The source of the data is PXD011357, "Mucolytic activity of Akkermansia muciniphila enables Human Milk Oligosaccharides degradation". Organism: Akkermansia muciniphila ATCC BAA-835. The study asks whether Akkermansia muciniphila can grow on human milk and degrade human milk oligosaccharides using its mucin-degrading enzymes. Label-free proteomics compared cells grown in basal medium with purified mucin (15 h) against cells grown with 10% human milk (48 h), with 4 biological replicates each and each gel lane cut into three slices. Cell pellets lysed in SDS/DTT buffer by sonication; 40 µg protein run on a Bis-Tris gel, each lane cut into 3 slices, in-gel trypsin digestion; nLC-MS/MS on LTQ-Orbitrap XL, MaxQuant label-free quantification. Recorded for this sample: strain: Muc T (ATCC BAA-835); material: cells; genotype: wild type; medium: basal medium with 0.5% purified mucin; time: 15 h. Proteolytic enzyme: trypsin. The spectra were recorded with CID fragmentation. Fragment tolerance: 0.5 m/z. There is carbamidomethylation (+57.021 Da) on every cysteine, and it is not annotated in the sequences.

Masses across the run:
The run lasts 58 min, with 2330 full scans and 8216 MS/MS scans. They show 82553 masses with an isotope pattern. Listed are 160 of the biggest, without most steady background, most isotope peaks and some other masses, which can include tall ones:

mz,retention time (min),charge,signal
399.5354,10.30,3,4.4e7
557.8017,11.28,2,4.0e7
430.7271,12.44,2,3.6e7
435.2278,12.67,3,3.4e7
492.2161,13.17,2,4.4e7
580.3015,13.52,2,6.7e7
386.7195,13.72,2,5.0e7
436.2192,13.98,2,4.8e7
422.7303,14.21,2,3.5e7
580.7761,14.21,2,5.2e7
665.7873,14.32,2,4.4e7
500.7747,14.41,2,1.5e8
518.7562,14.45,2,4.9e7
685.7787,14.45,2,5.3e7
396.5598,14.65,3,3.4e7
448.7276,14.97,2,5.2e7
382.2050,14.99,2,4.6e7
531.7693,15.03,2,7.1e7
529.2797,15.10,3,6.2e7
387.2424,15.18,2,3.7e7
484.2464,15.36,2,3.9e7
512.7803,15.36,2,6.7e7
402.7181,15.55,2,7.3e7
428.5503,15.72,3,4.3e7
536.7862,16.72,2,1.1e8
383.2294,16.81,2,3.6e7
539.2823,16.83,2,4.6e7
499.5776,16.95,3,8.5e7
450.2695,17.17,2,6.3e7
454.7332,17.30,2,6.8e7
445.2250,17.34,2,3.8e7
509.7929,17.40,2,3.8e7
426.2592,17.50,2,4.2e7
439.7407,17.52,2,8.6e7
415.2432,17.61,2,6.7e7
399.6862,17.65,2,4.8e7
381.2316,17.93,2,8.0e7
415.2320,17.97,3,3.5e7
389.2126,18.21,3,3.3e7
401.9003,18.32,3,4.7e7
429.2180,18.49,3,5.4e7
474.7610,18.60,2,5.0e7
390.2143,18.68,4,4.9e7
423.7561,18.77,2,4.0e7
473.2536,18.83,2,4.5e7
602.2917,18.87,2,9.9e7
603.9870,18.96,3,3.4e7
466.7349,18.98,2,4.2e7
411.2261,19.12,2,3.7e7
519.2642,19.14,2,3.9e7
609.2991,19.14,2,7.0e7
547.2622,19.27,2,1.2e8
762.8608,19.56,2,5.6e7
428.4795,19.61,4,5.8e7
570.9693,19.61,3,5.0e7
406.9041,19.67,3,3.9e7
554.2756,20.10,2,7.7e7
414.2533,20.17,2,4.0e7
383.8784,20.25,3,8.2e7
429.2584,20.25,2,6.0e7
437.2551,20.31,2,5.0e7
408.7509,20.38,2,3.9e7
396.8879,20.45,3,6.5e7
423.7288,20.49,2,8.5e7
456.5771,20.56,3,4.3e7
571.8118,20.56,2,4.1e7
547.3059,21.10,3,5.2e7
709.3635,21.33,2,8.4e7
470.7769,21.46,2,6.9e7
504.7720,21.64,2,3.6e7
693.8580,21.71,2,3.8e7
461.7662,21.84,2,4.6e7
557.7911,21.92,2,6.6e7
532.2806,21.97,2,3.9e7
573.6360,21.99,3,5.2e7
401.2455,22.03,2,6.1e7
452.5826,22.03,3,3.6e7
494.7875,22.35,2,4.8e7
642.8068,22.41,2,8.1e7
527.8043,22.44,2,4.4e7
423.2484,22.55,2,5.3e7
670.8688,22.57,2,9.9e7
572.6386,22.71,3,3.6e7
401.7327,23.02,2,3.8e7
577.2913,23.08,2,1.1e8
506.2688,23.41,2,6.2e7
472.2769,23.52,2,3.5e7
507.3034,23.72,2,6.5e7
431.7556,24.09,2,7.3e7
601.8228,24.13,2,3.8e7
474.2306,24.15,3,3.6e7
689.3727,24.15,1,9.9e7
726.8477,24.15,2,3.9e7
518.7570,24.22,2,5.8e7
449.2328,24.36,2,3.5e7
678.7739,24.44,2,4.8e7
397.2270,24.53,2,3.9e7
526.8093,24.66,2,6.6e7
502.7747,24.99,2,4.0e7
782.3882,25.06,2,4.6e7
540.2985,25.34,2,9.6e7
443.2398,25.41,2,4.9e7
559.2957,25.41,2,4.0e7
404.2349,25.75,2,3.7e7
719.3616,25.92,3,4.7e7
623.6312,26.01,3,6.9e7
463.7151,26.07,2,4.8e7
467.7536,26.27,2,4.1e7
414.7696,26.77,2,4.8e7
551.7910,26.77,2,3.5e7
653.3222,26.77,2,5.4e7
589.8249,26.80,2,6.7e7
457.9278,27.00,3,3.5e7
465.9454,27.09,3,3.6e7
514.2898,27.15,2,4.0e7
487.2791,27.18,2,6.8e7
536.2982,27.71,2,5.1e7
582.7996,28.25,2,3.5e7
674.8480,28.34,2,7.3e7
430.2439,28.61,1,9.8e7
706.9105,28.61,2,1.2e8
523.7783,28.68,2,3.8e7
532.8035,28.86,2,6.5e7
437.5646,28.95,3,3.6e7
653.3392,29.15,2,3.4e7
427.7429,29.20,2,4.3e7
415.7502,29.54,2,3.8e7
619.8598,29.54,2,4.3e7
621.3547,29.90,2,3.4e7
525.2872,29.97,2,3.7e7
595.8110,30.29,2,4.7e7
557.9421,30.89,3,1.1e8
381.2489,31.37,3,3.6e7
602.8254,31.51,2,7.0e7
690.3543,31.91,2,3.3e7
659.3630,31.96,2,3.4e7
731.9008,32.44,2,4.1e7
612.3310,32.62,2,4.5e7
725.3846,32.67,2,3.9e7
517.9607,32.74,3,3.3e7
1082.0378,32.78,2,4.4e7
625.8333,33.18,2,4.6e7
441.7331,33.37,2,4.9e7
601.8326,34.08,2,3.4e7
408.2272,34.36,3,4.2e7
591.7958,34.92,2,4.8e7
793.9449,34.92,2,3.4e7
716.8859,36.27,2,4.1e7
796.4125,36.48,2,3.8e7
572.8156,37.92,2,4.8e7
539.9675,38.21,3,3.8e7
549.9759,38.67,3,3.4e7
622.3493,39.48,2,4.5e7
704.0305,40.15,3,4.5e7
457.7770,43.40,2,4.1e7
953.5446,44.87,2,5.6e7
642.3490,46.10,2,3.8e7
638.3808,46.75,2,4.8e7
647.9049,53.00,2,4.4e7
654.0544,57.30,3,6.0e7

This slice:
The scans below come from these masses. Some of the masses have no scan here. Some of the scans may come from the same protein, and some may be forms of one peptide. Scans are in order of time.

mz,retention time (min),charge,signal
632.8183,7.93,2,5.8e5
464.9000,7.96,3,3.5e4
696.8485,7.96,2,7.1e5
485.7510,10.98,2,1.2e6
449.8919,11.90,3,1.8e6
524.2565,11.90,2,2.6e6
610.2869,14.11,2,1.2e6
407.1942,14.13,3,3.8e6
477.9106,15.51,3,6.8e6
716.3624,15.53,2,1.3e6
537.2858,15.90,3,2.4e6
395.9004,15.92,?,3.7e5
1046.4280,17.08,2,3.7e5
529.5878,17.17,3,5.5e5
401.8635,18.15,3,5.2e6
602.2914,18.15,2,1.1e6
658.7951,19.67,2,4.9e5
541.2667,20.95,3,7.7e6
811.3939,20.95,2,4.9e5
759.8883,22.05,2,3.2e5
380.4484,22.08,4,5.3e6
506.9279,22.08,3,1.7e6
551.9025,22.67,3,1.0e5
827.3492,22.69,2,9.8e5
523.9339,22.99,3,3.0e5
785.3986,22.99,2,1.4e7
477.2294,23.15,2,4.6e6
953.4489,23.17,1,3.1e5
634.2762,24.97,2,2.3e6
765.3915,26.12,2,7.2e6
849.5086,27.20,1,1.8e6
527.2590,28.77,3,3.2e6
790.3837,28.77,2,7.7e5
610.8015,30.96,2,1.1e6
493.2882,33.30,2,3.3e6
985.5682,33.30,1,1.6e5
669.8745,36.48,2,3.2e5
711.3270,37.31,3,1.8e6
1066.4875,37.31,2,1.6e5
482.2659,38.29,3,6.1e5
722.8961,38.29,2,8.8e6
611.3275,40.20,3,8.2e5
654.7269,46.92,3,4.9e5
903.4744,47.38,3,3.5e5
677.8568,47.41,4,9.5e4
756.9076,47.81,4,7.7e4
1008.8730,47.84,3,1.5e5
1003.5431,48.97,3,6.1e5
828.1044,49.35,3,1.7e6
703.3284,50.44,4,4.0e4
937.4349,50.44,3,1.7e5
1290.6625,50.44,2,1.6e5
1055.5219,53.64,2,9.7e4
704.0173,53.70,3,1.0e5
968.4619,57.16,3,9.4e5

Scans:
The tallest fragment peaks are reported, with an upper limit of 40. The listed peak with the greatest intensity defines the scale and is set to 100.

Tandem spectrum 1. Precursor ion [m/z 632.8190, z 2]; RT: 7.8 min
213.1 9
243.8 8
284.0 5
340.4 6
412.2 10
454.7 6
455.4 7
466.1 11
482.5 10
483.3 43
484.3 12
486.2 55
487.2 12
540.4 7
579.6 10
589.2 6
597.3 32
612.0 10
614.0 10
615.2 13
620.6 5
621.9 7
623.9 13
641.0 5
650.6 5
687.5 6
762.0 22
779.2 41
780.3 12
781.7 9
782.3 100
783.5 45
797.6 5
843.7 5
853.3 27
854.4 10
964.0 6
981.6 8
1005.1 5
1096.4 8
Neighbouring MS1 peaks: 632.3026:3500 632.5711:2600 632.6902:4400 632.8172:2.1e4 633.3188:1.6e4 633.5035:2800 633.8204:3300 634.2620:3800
Fragment assignments:
486.2,y4
614.0,y5
782.3,y7
853.3,y8
981.6,y9
1096.4,y10
597.3,y11²⁺
284.0,b3
412.2,b4
483.3,b5
779.2,b8
466.1,b5-NH3
623.9,parent-H2O²⁺
484.3,b5 isotope
487.2,y4 isotope
780.3,b8 isotope
783.5,y7 isotope
854.4,y8 isotope
Putative IDs:
1) APDQAPAQPQNK, 0.99
Source protein: Tetratricopeptide repeat protein (Amuc_0543, B2UP11)

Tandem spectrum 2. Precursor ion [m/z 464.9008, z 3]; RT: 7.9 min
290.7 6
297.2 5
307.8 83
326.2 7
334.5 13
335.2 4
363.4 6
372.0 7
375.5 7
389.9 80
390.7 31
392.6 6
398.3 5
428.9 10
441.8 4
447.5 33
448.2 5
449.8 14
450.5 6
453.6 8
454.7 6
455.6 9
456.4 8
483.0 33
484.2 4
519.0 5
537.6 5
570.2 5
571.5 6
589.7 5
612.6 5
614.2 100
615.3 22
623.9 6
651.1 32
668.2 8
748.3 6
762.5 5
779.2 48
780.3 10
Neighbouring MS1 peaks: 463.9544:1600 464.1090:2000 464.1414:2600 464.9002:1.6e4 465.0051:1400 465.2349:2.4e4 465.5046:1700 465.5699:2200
Compared with scan 1, this peptide measures about 128.06 Da heavier. Shared peaks include that scan's b5 and b8. Moved by the same mass: scan 1's y4 to 614.2 (y5 here).
Fragment assignments:
614.2,y5
307.8,y5²⁺
455.6,y8²⁺
483.0,b5
290.7,b6²⁺
651.1,b7
779.2,b8
389.9,b8²⁺
623.9,b12²⁺
615.3,y5 isotope
780.3,b8 isotope
Putative IDs:
1) APDQAPAQPQNKQ, 0.90
Source protein: Tetratricopeptide repeat protein (Amuc_0543, B2UP11)

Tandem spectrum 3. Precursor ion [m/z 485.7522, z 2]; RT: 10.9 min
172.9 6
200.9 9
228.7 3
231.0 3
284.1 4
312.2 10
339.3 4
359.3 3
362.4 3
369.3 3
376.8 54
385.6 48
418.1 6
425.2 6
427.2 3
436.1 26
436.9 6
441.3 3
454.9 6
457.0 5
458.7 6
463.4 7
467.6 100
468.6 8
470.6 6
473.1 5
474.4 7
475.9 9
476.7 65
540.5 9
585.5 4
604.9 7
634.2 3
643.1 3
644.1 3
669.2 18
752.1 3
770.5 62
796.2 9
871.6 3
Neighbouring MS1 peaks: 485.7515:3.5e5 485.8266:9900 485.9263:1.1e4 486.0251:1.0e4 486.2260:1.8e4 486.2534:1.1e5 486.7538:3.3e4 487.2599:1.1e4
Fragment assignments:
312.2,y2
425.2,y3
540.5,y4
669.2,y5
770.5,y6
385.6,y6²⁺
436.1,y7²⁺
200.9,b2
796.2,b7
376.8,y6-H2O²⁺
284.1,b3-H2O
476.7,parent-H2O²⁺
Putative IDs:
1) VTTEDLHR, 0.99
Source protein: Peptidase M16 domain protein (Amuc_1312, B2URQ1)

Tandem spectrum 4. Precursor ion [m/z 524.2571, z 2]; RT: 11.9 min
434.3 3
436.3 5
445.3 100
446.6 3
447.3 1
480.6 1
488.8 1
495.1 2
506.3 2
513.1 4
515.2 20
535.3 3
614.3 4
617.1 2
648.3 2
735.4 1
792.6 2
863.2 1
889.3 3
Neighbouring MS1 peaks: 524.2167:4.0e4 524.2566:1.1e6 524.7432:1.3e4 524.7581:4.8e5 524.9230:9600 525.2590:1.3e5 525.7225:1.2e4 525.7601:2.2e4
Fragment assignments:
434.3,y4
535.3,y5
889.3,y9
445.3,y9²⁺
513.1,b6
614.3,b7
436.3,y9-H2O²⁺
515.2,parent-H2O²⁺
Putative IDs:
1) ASPGSLTGSDR, 0.99
Source protein: Ferrous iron transport protein B (Amuc_1088, B2UR29)

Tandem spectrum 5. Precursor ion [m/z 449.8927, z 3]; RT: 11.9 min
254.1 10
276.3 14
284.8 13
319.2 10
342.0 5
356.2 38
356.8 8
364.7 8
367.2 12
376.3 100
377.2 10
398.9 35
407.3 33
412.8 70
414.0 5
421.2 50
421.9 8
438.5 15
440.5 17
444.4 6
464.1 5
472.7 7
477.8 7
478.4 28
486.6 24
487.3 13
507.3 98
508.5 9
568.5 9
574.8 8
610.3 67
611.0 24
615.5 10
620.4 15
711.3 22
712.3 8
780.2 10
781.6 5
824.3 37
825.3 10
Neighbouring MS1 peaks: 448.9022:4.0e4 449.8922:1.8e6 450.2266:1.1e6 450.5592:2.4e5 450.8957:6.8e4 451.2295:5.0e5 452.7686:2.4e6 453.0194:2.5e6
Fragment assignments:
319.2,y3
376.3,y4
507.3,y5
254.1,y5²⁺
620.4,y6
574.8,y10²⁺
610.3,y11²⁺
407.3,y11³⁺
568.5,b5
284.8,b5²⁺
364.7,b6²⁺
421.2,b7²⁺
711.3,b6-NH3
477.8,b8-H2O²⁺
377.2,y4 isotope
508.5,y5 isotope
712.3,b6-NH3 isotope
Putative IDs:
1) KARPDCIMGSGR, 0.99
Source protein: Malate dehydrogenase (Oxaloacetate-decarboxylating) (NADP(+)) (Amuc_2106, B2UPN7)

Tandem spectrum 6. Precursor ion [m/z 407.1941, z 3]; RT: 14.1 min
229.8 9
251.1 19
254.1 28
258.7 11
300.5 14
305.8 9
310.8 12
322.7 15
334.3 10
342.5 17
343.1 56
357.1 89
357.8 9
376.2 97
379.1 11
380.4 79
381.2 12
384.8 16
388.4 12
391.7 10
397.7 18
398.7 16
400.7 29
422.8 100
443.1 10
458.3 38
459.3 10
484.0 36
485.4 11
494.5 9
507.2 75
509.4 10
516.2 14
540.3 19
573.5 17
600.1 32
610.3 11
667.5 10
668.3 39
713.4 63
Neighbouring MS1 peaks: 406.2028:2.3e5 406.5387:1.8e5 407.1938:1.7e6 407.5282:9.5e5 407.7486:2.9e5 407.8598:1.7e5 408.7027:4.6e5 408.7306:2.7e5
Relative to scan 5, this peptide measures about 128.10 Da lighter. Shared peaks include scan 5's y4, y5 and y5²⁺. Moved by the same mass, divided by the ion's charge: scan 5's b6²⁺ to 300.5 (b5²⁺ here), b7²⁺ to 357.1 (b6²⁺ here).
Fragment assignments:
376.2,y4
507.2,y5
254.1,y5²⁺
310.8,y6²⁺
600.1,b5
300.5,b5²⁺
713.4,b6
357.1,b6²⁺
422.8,b7²⁺
Putative IDs:
1) ARPDCIMGSGR, 0.90
Source protein: Malate dehydrogenase (Oxaloacetate-decarboxylating) (NADP(+)) (Amuc_2106, B2UPN7)

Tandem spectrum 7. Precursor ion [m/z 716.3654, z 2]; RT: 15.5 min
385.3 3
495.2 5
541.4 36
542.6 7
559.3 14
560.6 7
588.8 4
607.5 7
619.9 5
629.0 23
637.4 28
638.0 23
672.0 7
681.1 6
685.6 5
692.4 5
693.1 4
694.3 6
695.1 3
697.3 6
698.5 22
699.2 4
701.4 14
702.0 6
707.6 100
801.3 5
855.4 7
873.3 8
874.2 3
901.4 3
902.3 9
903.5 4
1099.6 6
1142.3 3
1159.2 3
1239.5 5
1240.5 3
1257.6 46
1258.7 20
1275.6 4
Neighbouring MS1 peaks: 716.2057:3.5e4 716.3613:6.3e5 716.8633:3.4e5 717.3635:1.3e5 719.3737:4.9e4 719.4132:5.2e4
Fragment assignments:
559.3,y4
588.8,y11²⁺
637.4,y12²⁺
681.1,y13²⁺
873.3,b10
1257.6,b13
385.3,y3-H2O
541.4,y4-H2O
801.3,y7-NH3
901.4,y8-H2O
902.3,y8-NH3
495.2,b6-H2O
855.4,b10-H2O
1239.5,b13-H2O
707.6,parent-H2O²⁺
874.2,b10 isotope
903.5,y8-NH3 isotope
1258.7,b13 isotope
Putative IDs:
1) ASPGSLTGSDRIDR, 0.99
Source protein: Ferrous iron transport protein B (Amuc_1088, B2UR29)

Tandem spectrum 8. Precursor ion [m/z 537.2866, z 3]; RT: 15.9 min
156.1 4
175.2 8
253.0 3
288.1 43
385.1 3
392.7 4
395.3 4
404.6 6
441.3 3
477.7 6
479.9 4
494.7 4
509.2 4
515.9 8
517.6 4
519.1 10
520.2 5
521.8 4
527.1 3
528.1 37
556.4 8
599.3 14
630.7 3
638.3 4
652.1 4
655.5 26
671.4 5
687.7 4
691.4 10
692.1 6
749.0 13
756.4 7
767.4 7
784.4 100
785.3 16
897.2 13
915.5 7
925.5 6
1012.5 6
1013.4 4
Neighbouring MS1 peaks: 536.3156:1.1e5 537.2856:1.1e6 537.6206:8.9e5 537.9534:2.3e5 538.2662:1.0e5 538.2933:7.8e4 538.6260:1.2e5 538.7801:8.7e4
Fragment assignments:
599.3,y10²⁺
691.4,y12²⁺
749.0,y13²⁺
655.5,b11²⁺
395.3,b4-H2O
Putative IDs:
1) LDALQYHSQPRPGK, 0.80
2) another sequence or form, 0.20
Source protein: Malate dehydrogenase (Oxaloacetate-decarboxylating) (NADP(+)) (Amuc_2106, B2UPN7), if the peptide is right

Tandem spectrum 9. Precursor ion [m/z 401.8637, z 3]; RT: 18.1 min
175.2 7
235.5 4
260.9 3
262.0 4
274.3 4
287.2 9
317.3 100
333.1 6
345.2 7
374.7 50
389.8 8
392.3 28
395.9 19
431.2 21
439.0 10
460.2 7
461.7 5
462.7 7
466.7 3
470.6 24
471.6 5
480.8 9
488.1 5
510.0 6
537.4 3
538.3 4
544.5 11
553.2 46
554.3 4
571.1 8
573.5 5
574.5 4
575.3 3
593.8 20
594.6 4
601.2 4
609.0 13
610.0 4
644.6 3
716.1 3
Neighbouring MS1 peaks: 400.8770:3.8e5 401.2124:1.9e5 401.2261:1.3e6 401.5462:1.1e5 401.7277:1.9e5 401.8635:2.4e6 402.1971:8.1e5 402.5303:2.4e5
Fragment assignments:
175.2,y1
262.0,y2
333.1,y3
317.3,y5²⁺
374.7,y6²⁺
431.2,y7²⁺
480.8,y8²⁺
538.3,y9²⁺
553.2,b5-H2O
395.9,parent-H2O³⁺
Putative IDs:
1) QDVLDYHASR, 0.99
Source protein: Peptidase M16 domain protein (Amuc_1312, B2URQ1)

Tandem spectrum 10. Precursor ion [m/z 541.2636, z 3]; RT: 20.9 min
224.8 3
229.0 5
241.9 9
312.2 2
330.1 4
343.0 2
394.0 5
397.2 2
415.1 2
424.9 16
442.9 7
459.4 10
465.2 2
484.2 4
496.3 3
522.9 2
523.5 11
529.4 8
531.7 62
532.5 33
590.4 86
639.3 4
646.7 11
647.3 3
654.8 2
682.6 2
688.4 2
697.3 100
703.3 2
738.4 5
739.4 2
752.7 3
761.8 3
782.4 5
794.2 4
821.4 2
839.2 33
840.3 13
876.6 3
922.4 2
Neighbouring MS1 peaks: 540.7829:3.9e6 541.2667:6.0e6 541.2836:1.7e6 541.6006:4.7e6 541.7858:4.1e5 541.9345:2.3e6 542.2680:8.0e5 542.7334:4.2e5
Fragment assignments:
794.2,y6
922.4,y7
590.4,y9²⁺
646.7,y10²⁺
761.8,y12²⁺
229.0,b2
330.1,b3
312.2,b3-H2O
697.3,y5 or y11²⁺
Putative IDs:
1) VETLPCKPCFSQR, 0.90
Source protein: Malate dehydrogenase (Oxaloacetate-decarboxylating) (NADP(+)) (Amuc_2106, B2UPN7)

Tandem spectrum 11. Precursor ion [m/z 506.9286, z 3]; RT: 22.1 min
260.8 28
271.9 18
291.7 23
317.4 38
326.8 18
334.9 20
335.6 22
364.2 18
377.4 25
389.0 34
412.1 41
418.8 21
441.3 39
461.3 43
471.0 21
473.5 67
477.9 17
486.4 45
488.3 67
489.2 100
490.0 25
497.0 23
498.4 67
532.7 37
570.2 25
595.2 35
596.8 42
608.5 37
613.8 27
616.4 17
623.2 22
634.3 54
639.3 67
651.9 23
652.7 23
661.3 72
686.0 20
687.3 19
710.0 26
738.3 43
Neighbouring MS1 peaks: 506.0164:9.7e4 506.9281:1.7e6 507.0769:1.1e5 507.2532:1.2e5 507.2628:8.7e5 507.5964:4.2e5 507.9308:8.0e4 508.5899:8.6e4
Fragment assignments:
389.0,y3
738.3,y6
596.8,y10²⁺
661.3,y11²⁺
473.5,y12³⁺
634.3,b6
687.3,b12²⁺
623.2,y5-H2O
Putative IDs:
1) TPQAVHFPDHLEK, 0.95
Source protein: Ferrous iron transport protein B (Amuc_1088, B2UR29)

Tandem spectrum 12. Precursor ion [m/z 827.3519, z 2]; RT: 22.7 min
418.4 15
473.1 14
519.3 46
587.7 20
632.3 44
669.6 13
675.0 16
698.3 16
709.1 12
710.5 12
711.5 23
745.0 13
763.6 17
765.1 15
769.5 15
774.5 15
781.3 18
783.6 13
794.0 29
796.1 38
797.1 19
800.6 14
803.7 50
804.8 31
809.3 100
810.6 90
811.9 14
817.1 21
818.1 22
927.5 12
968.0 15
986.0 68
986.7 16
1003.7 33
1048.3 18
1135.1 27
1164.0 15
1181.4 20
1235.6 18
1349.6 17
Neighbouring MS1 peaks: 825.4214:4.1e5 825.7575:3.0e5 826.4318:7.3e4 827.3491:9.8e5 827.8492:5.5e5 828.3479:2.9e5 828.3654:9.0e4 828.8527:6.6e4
Fragment assignments:
519.3,y4
632.3,y5
1048.3,y9
473.1,b4-H2O
675.0,b6-H2O
818.1,parent-H2O²⁺
Putative IDs:
1) EMDDDSESIITNER, 0.90
Source protein: Ferrous iron transport protein B (Amuc_1088, B2UR29)

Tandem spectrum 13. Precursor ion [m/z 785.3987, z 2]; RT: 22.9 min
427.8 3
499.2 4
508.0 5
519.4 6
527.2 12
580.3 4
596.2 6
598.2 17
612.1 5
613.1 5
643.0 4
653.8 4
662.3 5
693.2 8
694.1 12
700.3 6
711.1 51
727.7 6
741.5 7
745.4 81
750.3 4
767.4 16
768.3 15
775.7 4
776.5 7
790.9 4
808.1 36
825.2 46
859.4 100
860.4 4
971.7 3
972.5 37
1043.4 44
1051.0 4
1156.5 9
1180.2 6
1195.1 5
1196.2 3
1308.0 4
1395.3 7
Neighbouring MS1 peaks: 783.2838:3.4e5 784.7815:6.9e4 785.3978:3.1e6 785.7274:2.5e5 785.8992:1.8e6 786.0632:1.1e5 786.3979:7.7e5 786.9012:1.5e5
Fragment assignments:
519.4,y4
745.4,y6
859.4,y7
972.5,y8
1043.4,y9
1156.5,y10
643.0,y11²⁺
700.3,y12²⁺
527.2,b5
598.2,b6
711.1,b7
825.2,b8
580.3,b6-H2O
693.2,b7-H2O
694.1,b7-NH3
499.2,a5
776.5,parent-H2O²⁺
860.4,y7 isotope
Putative IDs:
1) VADQLALNPEEQSR, 0.99
Source protein: Ferrous iron transport protein B (Amuc_1088, B2UR29)

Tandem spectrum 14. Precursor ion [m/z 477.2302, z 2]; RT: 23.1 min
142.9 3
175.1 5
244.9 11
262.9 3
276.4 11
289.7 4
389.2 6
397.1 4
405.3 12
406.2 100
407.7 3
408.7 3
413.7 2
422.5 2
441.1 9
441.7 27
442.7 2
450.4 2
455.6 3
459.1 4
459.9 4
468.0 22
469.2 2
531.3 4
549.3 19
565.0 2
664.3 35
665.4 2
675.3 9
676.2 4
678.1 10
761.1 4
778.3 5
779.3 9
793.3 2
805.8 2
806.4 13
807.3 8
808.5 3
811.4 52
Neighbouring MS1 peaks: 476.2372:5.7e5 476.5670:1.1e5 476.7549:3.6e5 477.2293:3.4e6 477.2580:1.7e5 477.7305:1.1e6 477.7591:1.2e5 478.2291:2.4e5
Fragment assignments:
175.1,y1
276.4,y2
389.2,y3
549.3,y4
664.3,y5
811.4,y6
406.2,y6²⁺
441.7,y7²⁺
142.9,b2
405.3,b4
565.0,b5
678.1,b6
779.3,b7
531.3,y4-H2O
793.3,y6-H2O
468.0,parent-H2O²⁺
665.4,y5 isotope
Putative IDs:
1) AAFDCLTR, 0.99
Source protein: Peptidase M16 domain protein (Amuc_1312, B2URQ1)

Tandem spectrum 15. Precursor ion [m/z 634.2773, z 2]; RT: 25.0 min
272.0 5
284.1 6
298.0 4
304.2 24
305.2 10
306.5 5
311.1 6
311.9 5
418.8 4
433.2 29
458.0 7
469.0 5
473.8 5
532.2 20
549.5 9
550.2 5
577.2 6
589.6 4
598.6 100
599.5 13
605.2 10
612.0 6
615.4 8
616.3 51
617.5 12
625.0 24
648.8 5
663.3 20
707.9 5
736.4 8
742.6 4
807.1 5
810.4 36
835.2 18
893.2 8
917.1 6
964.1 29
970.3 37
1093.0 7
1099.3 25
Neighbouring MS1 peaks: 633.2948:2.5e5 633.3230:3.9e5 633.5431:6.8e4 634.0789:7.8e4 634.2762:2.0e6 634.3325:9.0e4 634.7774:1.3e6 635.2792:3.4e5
Fragment assignments:
304.2,y2
433.2,y3
532.2,y4
663.3,y5
810.4,y6
970.3,y7
1099.3,y8
598.6,y9²⁺
298.0,b3
458.0,b4
605.2,b5
736.4,b6
835.2,b7
964.1,b8
577.2,a5
625.0,parent-H2O²⁺
Putative IDs:
1) APECFMVEER, 0.99
Source protein: Malate dehydrogenase (Oxaloacetate-decarboxylating) (NADP(+)) (Amuc_2106, B2UPN7)

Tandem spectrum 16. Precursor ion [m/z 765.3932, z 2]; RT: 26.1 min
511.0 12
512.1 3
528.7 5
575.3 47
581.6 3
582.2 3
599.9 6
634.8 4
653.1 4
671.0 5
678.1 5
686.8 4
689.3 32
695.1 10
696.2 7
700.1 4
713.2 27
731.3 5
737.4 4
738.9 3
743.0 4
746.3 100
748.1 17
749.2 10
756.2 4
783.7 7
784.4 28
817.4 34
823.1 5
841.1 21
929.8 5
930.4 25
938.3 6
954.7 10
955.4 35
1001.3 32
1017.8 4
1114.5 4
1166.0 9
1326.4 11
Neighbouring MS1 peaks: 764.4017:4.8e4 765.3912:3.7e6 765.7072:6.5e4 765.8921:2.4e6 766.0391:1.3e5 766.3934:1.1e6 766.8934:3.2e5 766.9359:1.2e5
Fragment assignments:
575.3,y5
689.3,y6
746.3,y7
817.4,y8
930.4,y9
1001.3,y10
1114.5,y11
713.2,b7
784.4,b8
841.1,b9
955.4,b10
1326.4,b13
511.0,b5-H2O
582.2,b6-H2O
695.1,b7-H2O
Putative IDs:
1) SNITIALAGNPNCGK, 0.99
Source protein: Ferrous iron transport protein B (Amuc_1088, B2UR29)

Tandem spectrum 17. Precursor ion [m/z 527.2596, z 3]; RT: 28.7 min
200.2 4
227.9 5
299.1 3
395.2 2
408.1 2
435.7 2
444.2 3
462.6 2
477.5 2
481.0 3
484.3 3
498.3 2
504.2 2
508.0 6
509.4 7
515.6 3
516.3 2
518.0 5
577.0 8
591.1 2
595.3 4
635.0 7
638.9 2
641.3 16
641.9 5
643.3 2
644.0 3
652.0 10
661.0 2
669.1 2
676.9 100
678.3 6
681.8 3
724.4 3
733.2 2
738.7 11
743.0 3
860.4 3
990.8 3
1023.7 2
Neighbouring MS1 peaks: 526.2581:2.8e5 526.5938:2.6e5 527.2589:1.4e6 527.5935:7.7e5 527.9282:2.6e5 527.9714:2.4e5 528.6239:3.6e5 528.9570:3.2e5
Fragment assignments:
1023.7,y8
577.0,y9²⁺
641.3,y10²⁺
676.9,y11²⁺
299.1,b3
200.2,a2
Putative IDs:
1) NLAEEDFTEDLKR, 0.90
Source protein: Peptidase M16 domain protein (Amuc_1312, B2URQ1)

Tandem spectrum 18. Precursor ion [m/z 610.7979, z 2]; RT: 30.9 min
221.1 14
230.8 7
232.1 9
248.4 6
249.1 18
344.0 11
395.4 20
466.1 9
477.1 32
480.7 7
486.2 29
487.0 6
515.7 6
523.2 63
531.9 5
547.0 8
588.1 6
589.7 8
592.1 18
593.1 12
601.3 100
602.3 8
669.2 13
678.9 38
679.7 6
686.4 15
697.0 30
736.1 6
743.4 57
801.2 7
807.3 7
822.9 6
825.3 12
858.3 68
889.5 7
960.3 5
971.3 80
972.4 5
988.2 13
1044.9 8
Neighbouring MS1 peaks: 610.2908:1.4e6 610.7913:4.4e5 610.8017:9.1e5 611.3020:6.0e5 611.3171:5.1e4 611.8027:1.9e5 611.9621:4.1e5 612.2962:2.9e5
Fragment assignments: nothing assigned
Putative IDs: unidentified

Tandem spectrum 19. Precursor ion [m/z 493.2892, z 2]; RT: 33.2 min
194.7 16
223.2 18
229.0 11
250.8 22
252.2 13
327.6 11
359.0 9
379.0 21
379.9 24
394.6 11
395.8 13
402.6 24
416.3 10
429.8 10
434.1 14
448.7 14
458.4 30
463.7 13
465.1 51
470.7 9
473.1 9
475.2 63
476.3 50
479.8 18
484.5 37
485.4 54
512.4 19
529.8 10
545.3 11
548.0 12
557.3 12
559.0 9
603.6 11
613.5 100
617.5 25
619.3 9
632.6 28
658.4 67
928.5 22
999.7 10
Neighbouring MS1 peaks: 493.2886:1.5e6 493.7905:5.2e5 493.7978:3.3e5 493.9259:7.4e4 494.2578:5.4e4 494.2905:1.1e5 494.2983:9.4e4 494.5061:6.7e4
Fragment assignments:
545.3,y4
658.4,y5
229.0,b2
484.5,parent-H2O²⁺
Putative IDs:
1) DLVLQELR, 0.90
Source protein: Peptidase M16 domain protein (Amuc_1312, B2URQ1)

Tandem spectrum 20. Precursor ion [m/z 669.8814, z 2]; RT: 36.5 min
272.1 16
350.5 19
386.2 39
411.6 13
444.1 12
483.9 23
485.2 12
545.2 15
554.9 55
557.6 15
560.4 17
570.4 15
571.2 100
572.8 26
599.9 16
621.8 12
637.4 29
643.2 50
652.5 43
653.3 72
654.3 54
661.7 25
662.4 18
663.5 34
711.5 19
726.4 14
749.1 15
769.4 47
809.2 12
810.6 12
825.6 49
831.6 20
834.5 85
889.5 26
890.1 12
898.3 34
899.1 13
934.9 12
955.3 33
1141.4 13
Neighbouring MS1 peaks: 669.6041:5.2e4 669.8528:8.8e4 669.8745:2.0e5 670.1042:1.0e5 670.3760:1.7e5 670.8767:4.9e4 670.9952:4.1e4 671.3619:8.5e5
Fragment assignments: nothing assigned
Putative IDs: none found

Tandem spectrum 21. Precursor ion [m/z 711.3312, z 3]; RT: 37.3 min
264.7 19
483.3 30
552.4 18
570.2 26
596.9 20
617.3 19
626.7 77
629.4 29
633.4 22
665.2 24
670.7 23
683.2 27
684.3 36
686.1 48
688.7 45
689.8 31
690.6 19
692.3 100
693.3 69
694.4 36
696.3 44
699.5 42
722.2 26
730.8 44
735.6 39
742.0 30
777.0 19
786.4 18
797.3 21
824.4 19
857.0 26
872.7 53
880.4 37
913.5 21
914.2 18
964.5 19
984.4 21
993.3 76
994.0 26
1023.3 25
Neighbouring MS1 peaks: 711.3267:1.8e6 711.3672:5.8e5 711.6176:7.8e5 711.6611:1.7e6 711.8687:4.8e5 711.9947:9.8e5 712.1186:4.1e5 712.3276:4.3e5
Fragment assignments:
880.4,y7
696.3,b6
824.4,b8
570.2,b11²⁺
626.7,b12²⁺
692.3,b13²⁺
735.6,b14²⁺
984.4,b18-H2O²⁺
683.2,y12²⁺ or b13-H2O²⁺
993.3,y8 or b18²⁺
Putative IDs:
1) AENEHDAGVTDLMSECLLK, 0.90
Source protein: Peptidase M16 domain protein (Amuc_1312, B2URQ1)

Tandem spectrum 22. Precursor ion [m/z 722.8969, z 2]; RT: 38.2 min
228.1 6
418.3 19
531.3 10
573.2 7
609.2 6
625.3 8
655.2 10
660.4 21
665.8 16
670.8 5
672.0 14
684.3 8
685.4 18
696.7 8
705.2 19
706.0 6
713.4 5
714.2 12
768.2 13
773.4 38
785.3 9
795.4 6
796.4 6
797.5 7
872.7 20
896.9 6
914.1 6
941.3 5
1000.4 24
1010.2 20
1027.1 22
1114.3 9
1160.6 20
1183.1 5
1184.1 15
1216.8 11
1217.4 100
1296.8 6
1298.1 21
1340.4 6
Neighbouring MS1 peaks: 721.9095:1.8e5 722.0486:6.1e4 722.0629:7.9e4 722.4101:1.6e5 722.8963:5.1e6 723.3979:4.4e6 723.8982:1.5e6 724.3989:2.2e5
Fragment assignments:
418.3,y4
531.3,y5
660.4,y6
773.4,y7
872.7,y8
1000.4,y9
1160.6,y10
1217.4,y11
609.2,y11²⁺
665.8,y12²⁺
228.1,b2
573.2,b5
672.0,b6
785.3,b7
914.1,b8
1114.3,b10
655.2,b6-NH3
768.2,b7-NH3
Putative IDs:
1) NLGCQVLEISALK, 0.99
Source protein: Ferrous iron transport protein B (Amuc_1088, B2UR29)

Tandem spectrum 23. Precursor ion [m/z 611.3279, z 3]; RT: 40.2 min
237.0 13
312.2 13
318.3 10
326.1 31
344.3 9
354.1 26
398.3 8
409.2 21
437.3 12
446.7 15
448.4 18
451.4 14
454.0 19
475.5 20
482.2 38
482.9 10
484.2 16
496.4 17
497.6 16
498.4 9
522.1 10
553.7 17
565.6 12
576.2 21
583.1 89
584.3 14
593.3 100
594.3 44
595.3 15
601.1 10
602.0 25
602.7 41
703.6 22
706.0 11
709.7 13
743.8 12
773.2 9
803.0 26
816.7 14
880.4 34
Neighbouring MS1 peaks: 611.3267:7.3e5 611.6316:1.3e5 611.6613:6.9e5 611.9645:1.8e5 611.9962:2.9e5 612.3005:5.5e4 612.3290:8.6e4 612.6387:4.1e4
Fragment assignments: nothing assigned
Putative IDs: not identified

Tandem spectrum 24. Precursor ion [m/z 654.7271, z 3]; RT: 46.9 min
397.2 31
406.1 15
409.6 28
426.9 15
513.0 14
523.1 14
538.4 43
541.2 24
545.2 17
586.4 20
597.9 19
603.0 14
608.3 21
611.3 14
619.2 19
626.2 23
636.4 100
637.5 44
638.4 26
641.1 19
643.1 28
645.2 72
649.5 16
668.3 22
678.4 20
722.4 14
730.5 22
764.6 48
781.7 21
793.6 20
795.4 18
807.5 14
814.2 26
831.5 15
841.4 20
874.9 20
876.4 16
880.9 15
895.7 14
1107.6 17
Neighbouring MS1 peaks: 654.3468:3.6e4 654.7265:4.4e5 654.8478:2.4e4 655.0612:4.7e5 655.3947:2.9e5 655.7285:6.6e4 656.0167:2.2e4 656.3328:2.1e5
Fragment assignments: nothing assigned
Putative IDs: unidentified

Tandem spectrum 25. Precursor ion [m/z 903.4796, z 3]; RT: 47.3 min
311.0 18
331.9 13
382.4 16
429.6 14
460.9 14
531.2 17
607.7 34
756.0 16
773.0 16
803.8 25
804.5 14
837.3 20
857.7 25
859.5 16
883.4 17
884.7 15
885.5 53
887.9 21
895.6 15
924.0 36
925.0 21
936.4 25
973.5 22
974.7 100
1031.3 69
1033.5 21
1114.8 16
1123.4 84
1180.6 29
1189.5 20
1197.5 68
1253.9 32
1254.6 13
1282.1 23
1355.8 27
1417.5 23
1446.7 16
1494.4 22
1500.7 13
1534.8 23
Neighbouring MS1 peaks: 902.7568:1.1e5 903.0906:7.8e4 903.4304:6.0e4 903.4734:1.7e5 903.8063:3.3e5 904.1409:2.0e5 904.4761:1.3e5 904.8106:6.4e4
Fragment assignments:
857.7,y8
429.6,y8²⁺
895.6,y16²⁺
924.0,y17²⁺
974.7,y18²⁺
1031.3,y19²⁺
1123.4,y21²⁺
1197.5,y22²⁺
1253.9,y23²⁺
1282.1,b24²⁺
1114.8,y21-H2O²⁺
973.5,b10-NH3
1534.8,b15-NH3
607.7,b12-H2O²⁺ or y11²⁺
Putative IDs:
1) TTLFNALTGANQYVGNWPGVTVEKK, 0.90
Source protein: Ferrous iron transport protein B (Amuc_1088, B2UR29)

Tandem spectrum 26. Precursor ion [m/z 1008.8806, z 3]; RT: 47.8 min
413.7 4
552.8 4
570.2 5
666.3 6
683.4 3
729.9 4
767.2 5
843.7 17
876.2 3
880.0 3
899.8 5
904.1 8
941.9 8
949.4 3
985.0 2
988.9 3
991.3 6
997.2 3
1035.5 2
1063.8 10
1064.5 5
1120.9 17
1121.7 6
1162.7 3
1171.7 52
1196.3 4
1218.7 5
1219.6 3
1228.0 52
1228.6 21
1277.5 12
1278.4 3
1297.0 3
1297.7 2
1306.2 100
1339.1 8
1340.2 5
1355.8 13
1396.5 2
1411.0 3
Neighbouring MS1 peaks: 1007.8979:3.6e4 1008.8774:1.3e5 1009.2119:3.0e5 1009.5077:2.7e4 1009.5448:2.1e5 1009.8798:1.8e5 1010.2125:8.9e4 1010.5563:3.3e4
Fragment assignments:
729.9,y14²⁺
843.7,y17²⁺
899.8,y18²⁺
949.4,y19²⁺
985.0,y20²⁺
1035.5,y21²⁺
1063.8,y22²⁺
1120.9,y23²⁺
1171.7,y24²⁺
1228.0,y25²⁺
1277.5,y26²⁺
1306.2,y27²⁺
1355.8,y28²⁺
570.2,b6
683.4,b7
1162.7,y24-H2O²⁺
Putative IDs:
1) SNLVGVITNGTAVLGLGNIGPDASKPVM[Oxidation]EGK, 0.90
Source protein: Malate dehydrogenase (Oxaloacetate-decarboxylating) (NADP(+)) (Amuc_2106, B2UPN7)

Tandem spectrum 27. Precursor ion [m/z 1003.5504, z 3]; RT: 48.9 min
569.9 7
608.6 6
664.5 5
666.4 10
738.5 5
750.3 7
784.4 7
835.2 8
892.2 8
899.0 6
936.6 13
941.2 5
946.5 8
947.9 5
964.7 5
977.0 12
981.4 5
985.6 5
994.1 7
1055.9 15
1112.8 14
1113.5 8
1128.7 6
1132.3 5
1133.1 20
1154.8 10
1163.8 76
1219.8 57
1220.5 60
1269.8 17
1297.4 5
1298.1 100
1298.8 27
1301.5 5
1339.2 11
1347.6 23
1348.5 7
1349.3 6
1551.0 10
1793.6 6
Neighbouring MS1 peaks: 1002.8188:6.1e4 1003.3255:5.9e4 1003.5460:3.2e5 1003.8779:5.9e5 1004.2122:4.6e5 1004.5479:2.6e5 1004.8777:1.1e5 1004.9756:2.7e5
Fragment assignments:
946.5,y9
750.3,y15²⁺
835.2,y17²⁺
892.2,y18²⁺
977.0,y20²⁺
1055.9,y22²⁺
1112.8,y23²⁺
1163.8,y24²⁺
1220.5,y25²⁺
1269.8,y26²⁺
1298.1,y27²⁺
1347.6,y28²⁺
899.0,y28³⁺
936.6,y29³⁺
784.4,b8
1154.8,y24-H2O²⁺
666.4,b7-NH3
Putative IDs:
1) SNLVGVITNGTAVLGLGNIGPDAAKPVM[Oxidation]EGK, 0.80
2) SNLVGVITNGTAVLGLGNIGPDASKPVMEGK, 0.10
More than one peptide fits the precursor and some of the fragments.

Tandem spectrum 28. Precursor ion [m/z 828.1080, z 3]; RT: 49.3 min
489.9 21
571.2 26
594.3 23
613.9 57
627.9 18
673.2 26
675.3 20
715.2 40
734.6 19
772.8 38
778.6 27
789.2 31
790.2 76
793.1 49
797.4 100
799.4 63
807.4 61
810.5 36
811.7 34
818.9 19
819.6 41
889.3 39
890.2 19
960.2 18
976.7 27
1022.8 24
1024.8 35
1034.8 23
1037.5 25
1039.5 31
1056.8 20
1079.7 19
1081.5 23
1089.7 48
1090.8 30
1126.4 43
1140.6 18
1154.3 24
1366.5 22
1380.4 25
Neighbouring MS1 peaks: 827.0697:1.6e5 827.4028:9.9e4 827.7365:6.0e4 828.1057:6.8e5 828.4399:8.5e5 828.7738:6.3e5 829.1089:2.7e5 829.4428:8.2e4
Fragment assignments:
675.3,y6
790.2,y7
1140.6,b10
571.2,b10²⁺
1366.5,b12
797.4,b14²⁺
976.7,b18²⁺
889.3,y8 or y16²⁺
Putative IDs:
1) NYLVTDHPSLILNLVDGSNLER, 0.90
Source protein: Ferrous iron transport protein B (Amuc_1088, B2UR29)

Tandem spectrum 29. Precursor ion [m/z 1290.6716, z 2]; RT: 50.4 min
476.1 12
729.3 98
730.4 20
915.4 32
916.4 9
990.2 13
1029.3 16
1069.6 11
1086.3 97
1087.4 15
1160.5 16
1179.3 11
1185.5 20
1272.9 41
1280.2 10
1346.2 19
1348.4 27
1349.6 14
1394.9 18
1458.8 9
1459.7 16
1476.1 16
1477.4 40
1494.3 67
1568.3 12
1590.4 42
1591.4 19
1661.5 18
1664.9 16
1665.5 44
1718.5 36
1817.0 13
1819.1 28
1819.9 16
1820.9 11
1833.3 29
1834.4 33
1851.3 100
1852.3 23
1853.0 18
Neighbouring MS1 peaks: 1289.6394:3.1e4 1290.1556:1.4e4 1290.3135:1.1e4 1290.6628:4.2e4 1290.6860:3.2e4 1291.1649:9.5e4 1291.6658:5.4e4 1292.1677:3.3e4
Fragment assignments:
476.1,y4
729.3,y7
915.4,y8
1029.3,y9
1086.3,y10
1185.5,y11
1348.4,y12
1590.4,y14
1661.5,y15
1718.5,y16
990.2,b10
1494.3,b14
1665.5,b16
730.4,y7 isotope
916.4,y8 isotope
1349.6,y12 isotope
1591.4,y14 isotope
Putative IDs:
1) TTLFNALTGANQYVGNWPGVTVEK, 0.90
Source protein: Ferrous iron transport protein B (Amuc_1088, B2UR29)

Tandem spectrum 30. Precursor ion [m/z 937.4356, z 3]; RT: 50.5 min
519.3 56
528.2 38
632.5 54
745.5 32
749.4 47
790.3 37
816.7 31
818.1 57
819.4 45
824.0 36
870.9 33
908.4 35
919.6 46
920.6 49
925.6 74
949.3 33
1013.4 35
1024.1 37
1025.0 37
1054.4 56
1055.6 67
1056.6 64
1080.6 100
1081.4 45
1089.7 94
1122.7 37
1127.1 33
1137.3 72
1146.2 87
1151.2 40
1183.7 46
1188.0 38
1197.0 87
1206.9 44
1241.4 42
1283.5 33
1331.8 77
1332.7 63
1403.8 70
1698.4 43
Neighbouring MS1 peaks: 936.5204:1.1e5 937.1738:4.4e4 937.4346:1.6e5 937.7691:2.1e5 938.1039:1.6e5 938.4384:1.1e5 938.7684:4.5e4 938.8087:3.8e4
Fragment assignments:
519.3,y4
632.5,y5
745.5,y6
1206.9,y20²⁺
925.6,b16²⁺
1197.0,b21²⁺
Putative IDs:
1) INGIIETMEREMDDDSESIITNER, 0.85
2) another sequence or form, 0.15
Source protein: Ferrous iron transport protein B (Amuc_1088, B2UR29)

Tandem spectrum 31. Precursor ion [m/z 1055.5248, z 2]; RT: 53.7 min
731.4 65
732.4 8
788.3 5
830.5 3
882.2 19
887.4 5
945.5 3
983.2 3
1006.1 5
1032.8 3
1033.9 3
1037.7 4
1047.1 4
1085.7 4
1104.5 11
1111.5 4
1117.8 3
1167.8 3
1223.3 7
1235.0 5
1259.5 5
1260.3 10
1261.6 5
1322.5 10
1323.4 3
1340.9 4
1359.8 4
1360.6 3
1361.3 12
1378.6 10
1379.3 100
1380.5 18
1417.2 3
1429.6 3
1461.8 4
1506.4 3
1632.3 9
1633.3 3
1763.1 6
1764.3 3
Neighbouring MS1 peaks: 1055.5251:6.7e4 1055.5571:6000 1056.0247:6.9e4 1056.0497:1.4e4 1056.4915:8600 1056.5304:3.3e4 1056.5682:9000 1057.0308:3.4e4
Fragment assignments:
731.4,y7
830.5,y8
887.4,y9
1104.5,y11
1322.5,y13
882.2,y17²⁺
788.3,b7
1223.3,b11
1379.3,b13
1361.3,b13-H2O
732.4,y7 isotope
1323.4,y13 isotope
1380.5,b13 isotope
Putative IDs:
1) SFIPMLVSMGCGVPGVMATR, 0.90
Source protein: Ferrous iron transport protein B (Amuc_1088, B2UR29)

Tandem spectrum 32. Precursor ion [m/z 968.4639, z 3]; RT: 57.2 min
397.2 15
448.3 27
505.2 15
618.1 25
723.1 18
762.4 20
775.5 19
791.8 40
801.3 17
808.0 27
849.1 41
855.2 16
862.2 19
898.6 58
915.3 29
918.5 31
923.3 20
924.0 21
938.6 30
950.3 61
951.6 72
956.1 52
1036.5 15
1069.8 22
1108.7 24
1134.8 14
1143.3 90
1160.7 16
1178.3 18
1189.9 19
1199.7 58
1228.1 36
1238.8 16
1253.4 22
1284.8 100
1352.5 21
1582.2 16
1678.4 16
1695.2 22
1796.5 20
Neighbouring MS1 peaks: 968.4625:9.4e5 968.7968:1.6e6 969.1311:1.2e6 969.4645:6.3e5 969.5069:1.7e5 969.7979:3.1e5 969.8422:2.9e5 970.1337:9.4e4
Fragment assignments:
448.3,y4
505.2,y5
618.1,y6
1352.5,y25²⁺
1253.4,b11
791.8,b14²⁺
1796.5,b16
898.6,b16²⁺
1069.8,b20²⁺
1143.3,b21²⁺
1199.7,b22²⁺
1228.1,b23²⁺
1284.8,b24²⁺
918.5,b17-H2O²⁺
Putative IDs:
1) AQFSQSEDCSLEEALTGADVFLGLSTK, 0.90
Source protein: Malate dehydrogenase (Oxaloacetate-decarboxylating) (NADP(+)) (Amuc_2106, B2UPN7)

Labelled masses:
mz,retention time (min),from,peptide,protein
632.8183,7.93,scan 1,APDQAPAQPQNK,Tetratricopeptide repeat protein (B2UP11)
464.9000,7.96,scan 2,APDQAPAQPQNKQ,Tetratricopeptide repeat protein (B2UP11)
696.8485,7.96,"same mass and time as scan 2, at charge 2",APDQAPAQPQNKQ,Tetratricopeptide repeat protein (B2UP11)
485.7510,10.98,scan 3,VTTEDLHR,Peptidase M16 domain protein (B2URQ1)
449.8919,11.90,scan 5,KARPDCIMGSGR,Malate dehydrogenase (Oxaloacetate-decarboxylating) (NADP(+)) (B2UPN7)
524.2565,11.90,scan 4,ASPGSLTGSDR,Ferrous iron transport protein B (B2UR29)
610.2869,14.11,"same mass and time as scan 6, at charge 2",ARPDCIMGSGR,Malate dehydrogenase (Oxaloacetate-decarboxylating) (NADP(+)) (B2UPN7)
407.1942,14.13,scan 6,ARPDCIMGSGR,Malate dehydrogenase (Oxaloacetate-decarboxylating) (NADP(+)) (B2UPN7)
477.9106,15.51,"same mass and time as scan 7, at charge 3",ASPGSLTGSDRIDR,Ferrous iron transport protein B (B2UR29)
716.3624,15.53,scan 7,ASPGSLTGSDRIDR,Ferrous iron transport protein B (B2UR29)
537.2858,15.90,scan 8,LDALQYHSQPRPGK (uncertain),"Malate dehydrogenase (Oxaloacetate-decarboxylating) (NADP(+)) (B2UPN7), if the peptide is right"
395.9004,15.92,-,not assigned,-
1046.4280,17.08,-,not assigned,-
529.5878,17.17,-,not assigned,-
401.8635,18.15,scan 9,QDVLDYHASR,Peptidase M16 domain protein (B2URQ1)
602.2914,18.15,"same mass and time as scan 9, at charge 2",QDVLDYHASR,Peptidase M16 domain protein (B2URQ1)
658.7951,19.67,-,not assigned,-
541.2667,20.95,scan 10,VETLPCKPCFSQR,Malate dehydrogenase (Oxaloacetate-decarboxylating) (NADP(+)) (B2UPN7)
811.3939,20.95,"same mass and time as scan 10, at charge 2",VETLPCKPCFSQR,Malate dehydrogenase (Oxaloacetate-decarboxylating) (NADP(+)) (B2UPN7)
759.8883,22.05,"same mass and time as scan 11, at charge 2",TPQAVHFPDHLEK,Ferrous iron transport protein B (B2UR29)
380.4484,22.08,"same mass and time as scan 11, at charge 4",TPQAVHFPDHLEK,Ferrous iron transport protein B (B2UR29)
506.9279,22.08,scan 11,TPQAVHFPDHLEK,Ferrous iron transport protein B (B2UR29)
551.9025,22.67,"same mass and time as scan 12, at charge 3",EMDDDSESIITNER,Ferrous iron transport protein B (B2UR29)
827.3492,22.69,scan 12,EMDDDSESIITNER,Ferrous iron transport protein B (B2UR29)
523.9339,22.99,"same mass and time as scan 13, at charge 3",VADQLALNPEEQSR,Ferrous iron transport protein B (B2UR29)
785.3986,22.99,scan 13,VADQLALNPEEQSR,Ferrous iron transport protein B (B2UR29)
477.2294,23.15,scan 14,AAFDCLTR,Peptidase M16 domain protein (B2URQ1)
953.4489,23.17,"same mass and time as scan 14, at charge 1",AAFDCLTR,Peptidase M16 domain protein (B2URQ1)
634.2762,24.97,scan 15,APECFMVEER,Malate dehydrogenase (Oxaloacetate-decarboxylating) (NADP(+)) (B2UPN7)
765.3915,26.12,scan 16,SNITIALAGNPNCGK,Ferrous iron transport protein B (B2UR29)
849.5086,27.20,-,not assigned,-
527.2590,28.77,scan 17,NLAEEDFTEDLKR,Peptidase M16 domain protein (B2URQ1)
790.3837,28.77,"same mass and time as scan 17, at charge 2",NLAEEDFTEDLKR,Peptidase M16 domain protein (B2URQ1)
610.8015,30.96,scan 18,not assigned,-
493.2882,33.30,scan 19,DLVLQELR,Peptidase M16 domain protein (B2URQ1)
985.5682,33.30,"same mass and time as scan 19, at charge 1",DLVLQELR,Peptidase M16 domain protein (B2URQ1)
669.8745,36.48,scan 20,not assigned,-
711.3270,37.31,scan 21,AENEHDAGVTDLMSECLLK,Peptidase M16 domain protein (B2URQ1)
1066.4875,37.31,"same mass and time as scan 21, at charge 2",AENEHDAGVTDLMSECLLK,Peptidase M16 domain protein (B2URQ1)
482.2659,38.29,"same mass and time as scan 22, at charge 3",NLGCQVLEISALK,Ferrous iron transport protein B (B2UR29)
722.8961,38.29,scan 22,NLGCQVLEISALK,Ferrous iron transport protein B (B2UR29)
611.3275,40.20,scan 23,not assigned,-
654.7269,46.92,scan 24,not assigned,-
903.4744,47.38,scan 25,TTLFNALTGANQYVGNWPGVTVEKK,Ferrous iron transport protein B (B2UR29)
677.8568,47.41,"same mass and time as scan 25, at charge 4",TTLFNALTGANQYVGNWPGVTVEKK,Ferrous iron transport protein B (B2UR29)
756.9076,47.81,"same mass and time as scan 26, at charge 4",SNLVGVITNGTAVLGLGNIGPDASKPVM[Oxidation]EGK,Malate dehydrogenase (Oxaloacetate-decarboxylating) (NADP(+)) (B2UPN7)
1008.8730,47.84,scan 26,SNLVGVITNGTAVLGLGNIGPDASKPVM[Oxidation]EGK,Malate dehydrogenase (Oxaloacetate-decarboxylating) (NADP(+)) (B2UPN7)
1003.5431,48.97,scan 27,SNLVGVITNGTAVLGLGNIGPDAAKPVM[Oxidation]EGK (uncertain),-
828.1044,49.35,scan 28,NYLVTDHPSLILNLVDGSNLER,Ferrous iron transport protein B (B2UR29)
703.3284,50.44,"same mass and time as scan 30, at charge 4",INGIIETMEREMDDDSESIITNER,Ferrous iron transport protein B (B2UR29)
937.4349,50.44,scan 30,INGIIETMEREMDDDSESIITNER,Ferrous iron transport protein B (B2UR29)
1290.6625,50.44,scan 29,TTLFNALTGANQYVGNWPGVTVEK,Ferrous iron transport protein B (B2UR29)
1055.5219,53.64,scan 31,SFIPMLVSMGCGVPGVMATR,Ferrous iron transport protein B (B2UR29)
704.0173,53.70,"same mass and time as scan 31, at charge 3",SFIPMLVSMGCGVPGVMATR,Ferrous iron transport protein B (B2UR29)
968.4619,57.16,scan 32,AQFSQSEDCSLEEALTGADVFLGLSTK,Malate dehydrogenase (Oxaloacetate-decarboxylating) (NADP(+)) (B2UPN7)

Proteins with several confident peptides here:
- Scans 1 and 2: 2 peptides of Tetratricopeptide repeat protein (Amuc_0543, B2UP11). These scans cover residues 328-340 of its 340 residues.
- Scans 3, 9, 14, 17, 19 and 21: 6 peptides of Peptidase M16 domain protein (Amuc_1312, B2URQ1). These scans cover residues 167-184, 323-343, 389-396 and 467-485 of its 840 residues.
- Scans 4, 7, 11, 12, 13, 16, 22, 25, 28, 29, 30 and 31: 12 peptides of Ferrous iron transport protein B (Amuc_1088, B2UR29). These scans cover residues 2-41, 74-95, 135-147, 169-181, 213-250, 265-278 and 397-416 of its 753 residues.
- Scans 5, 6, 10, 15, 26 and 32: 6 peptides of Malate dehydrogenase (Oxaloacetate-decarboxylating) (NADP(+)) (Amuc_2106, B2UPN7). These scans cover residues 21-33, 64-94, 140-149, 237-263 and 297-308 of its 436 residues. Scan 8 may belong here too.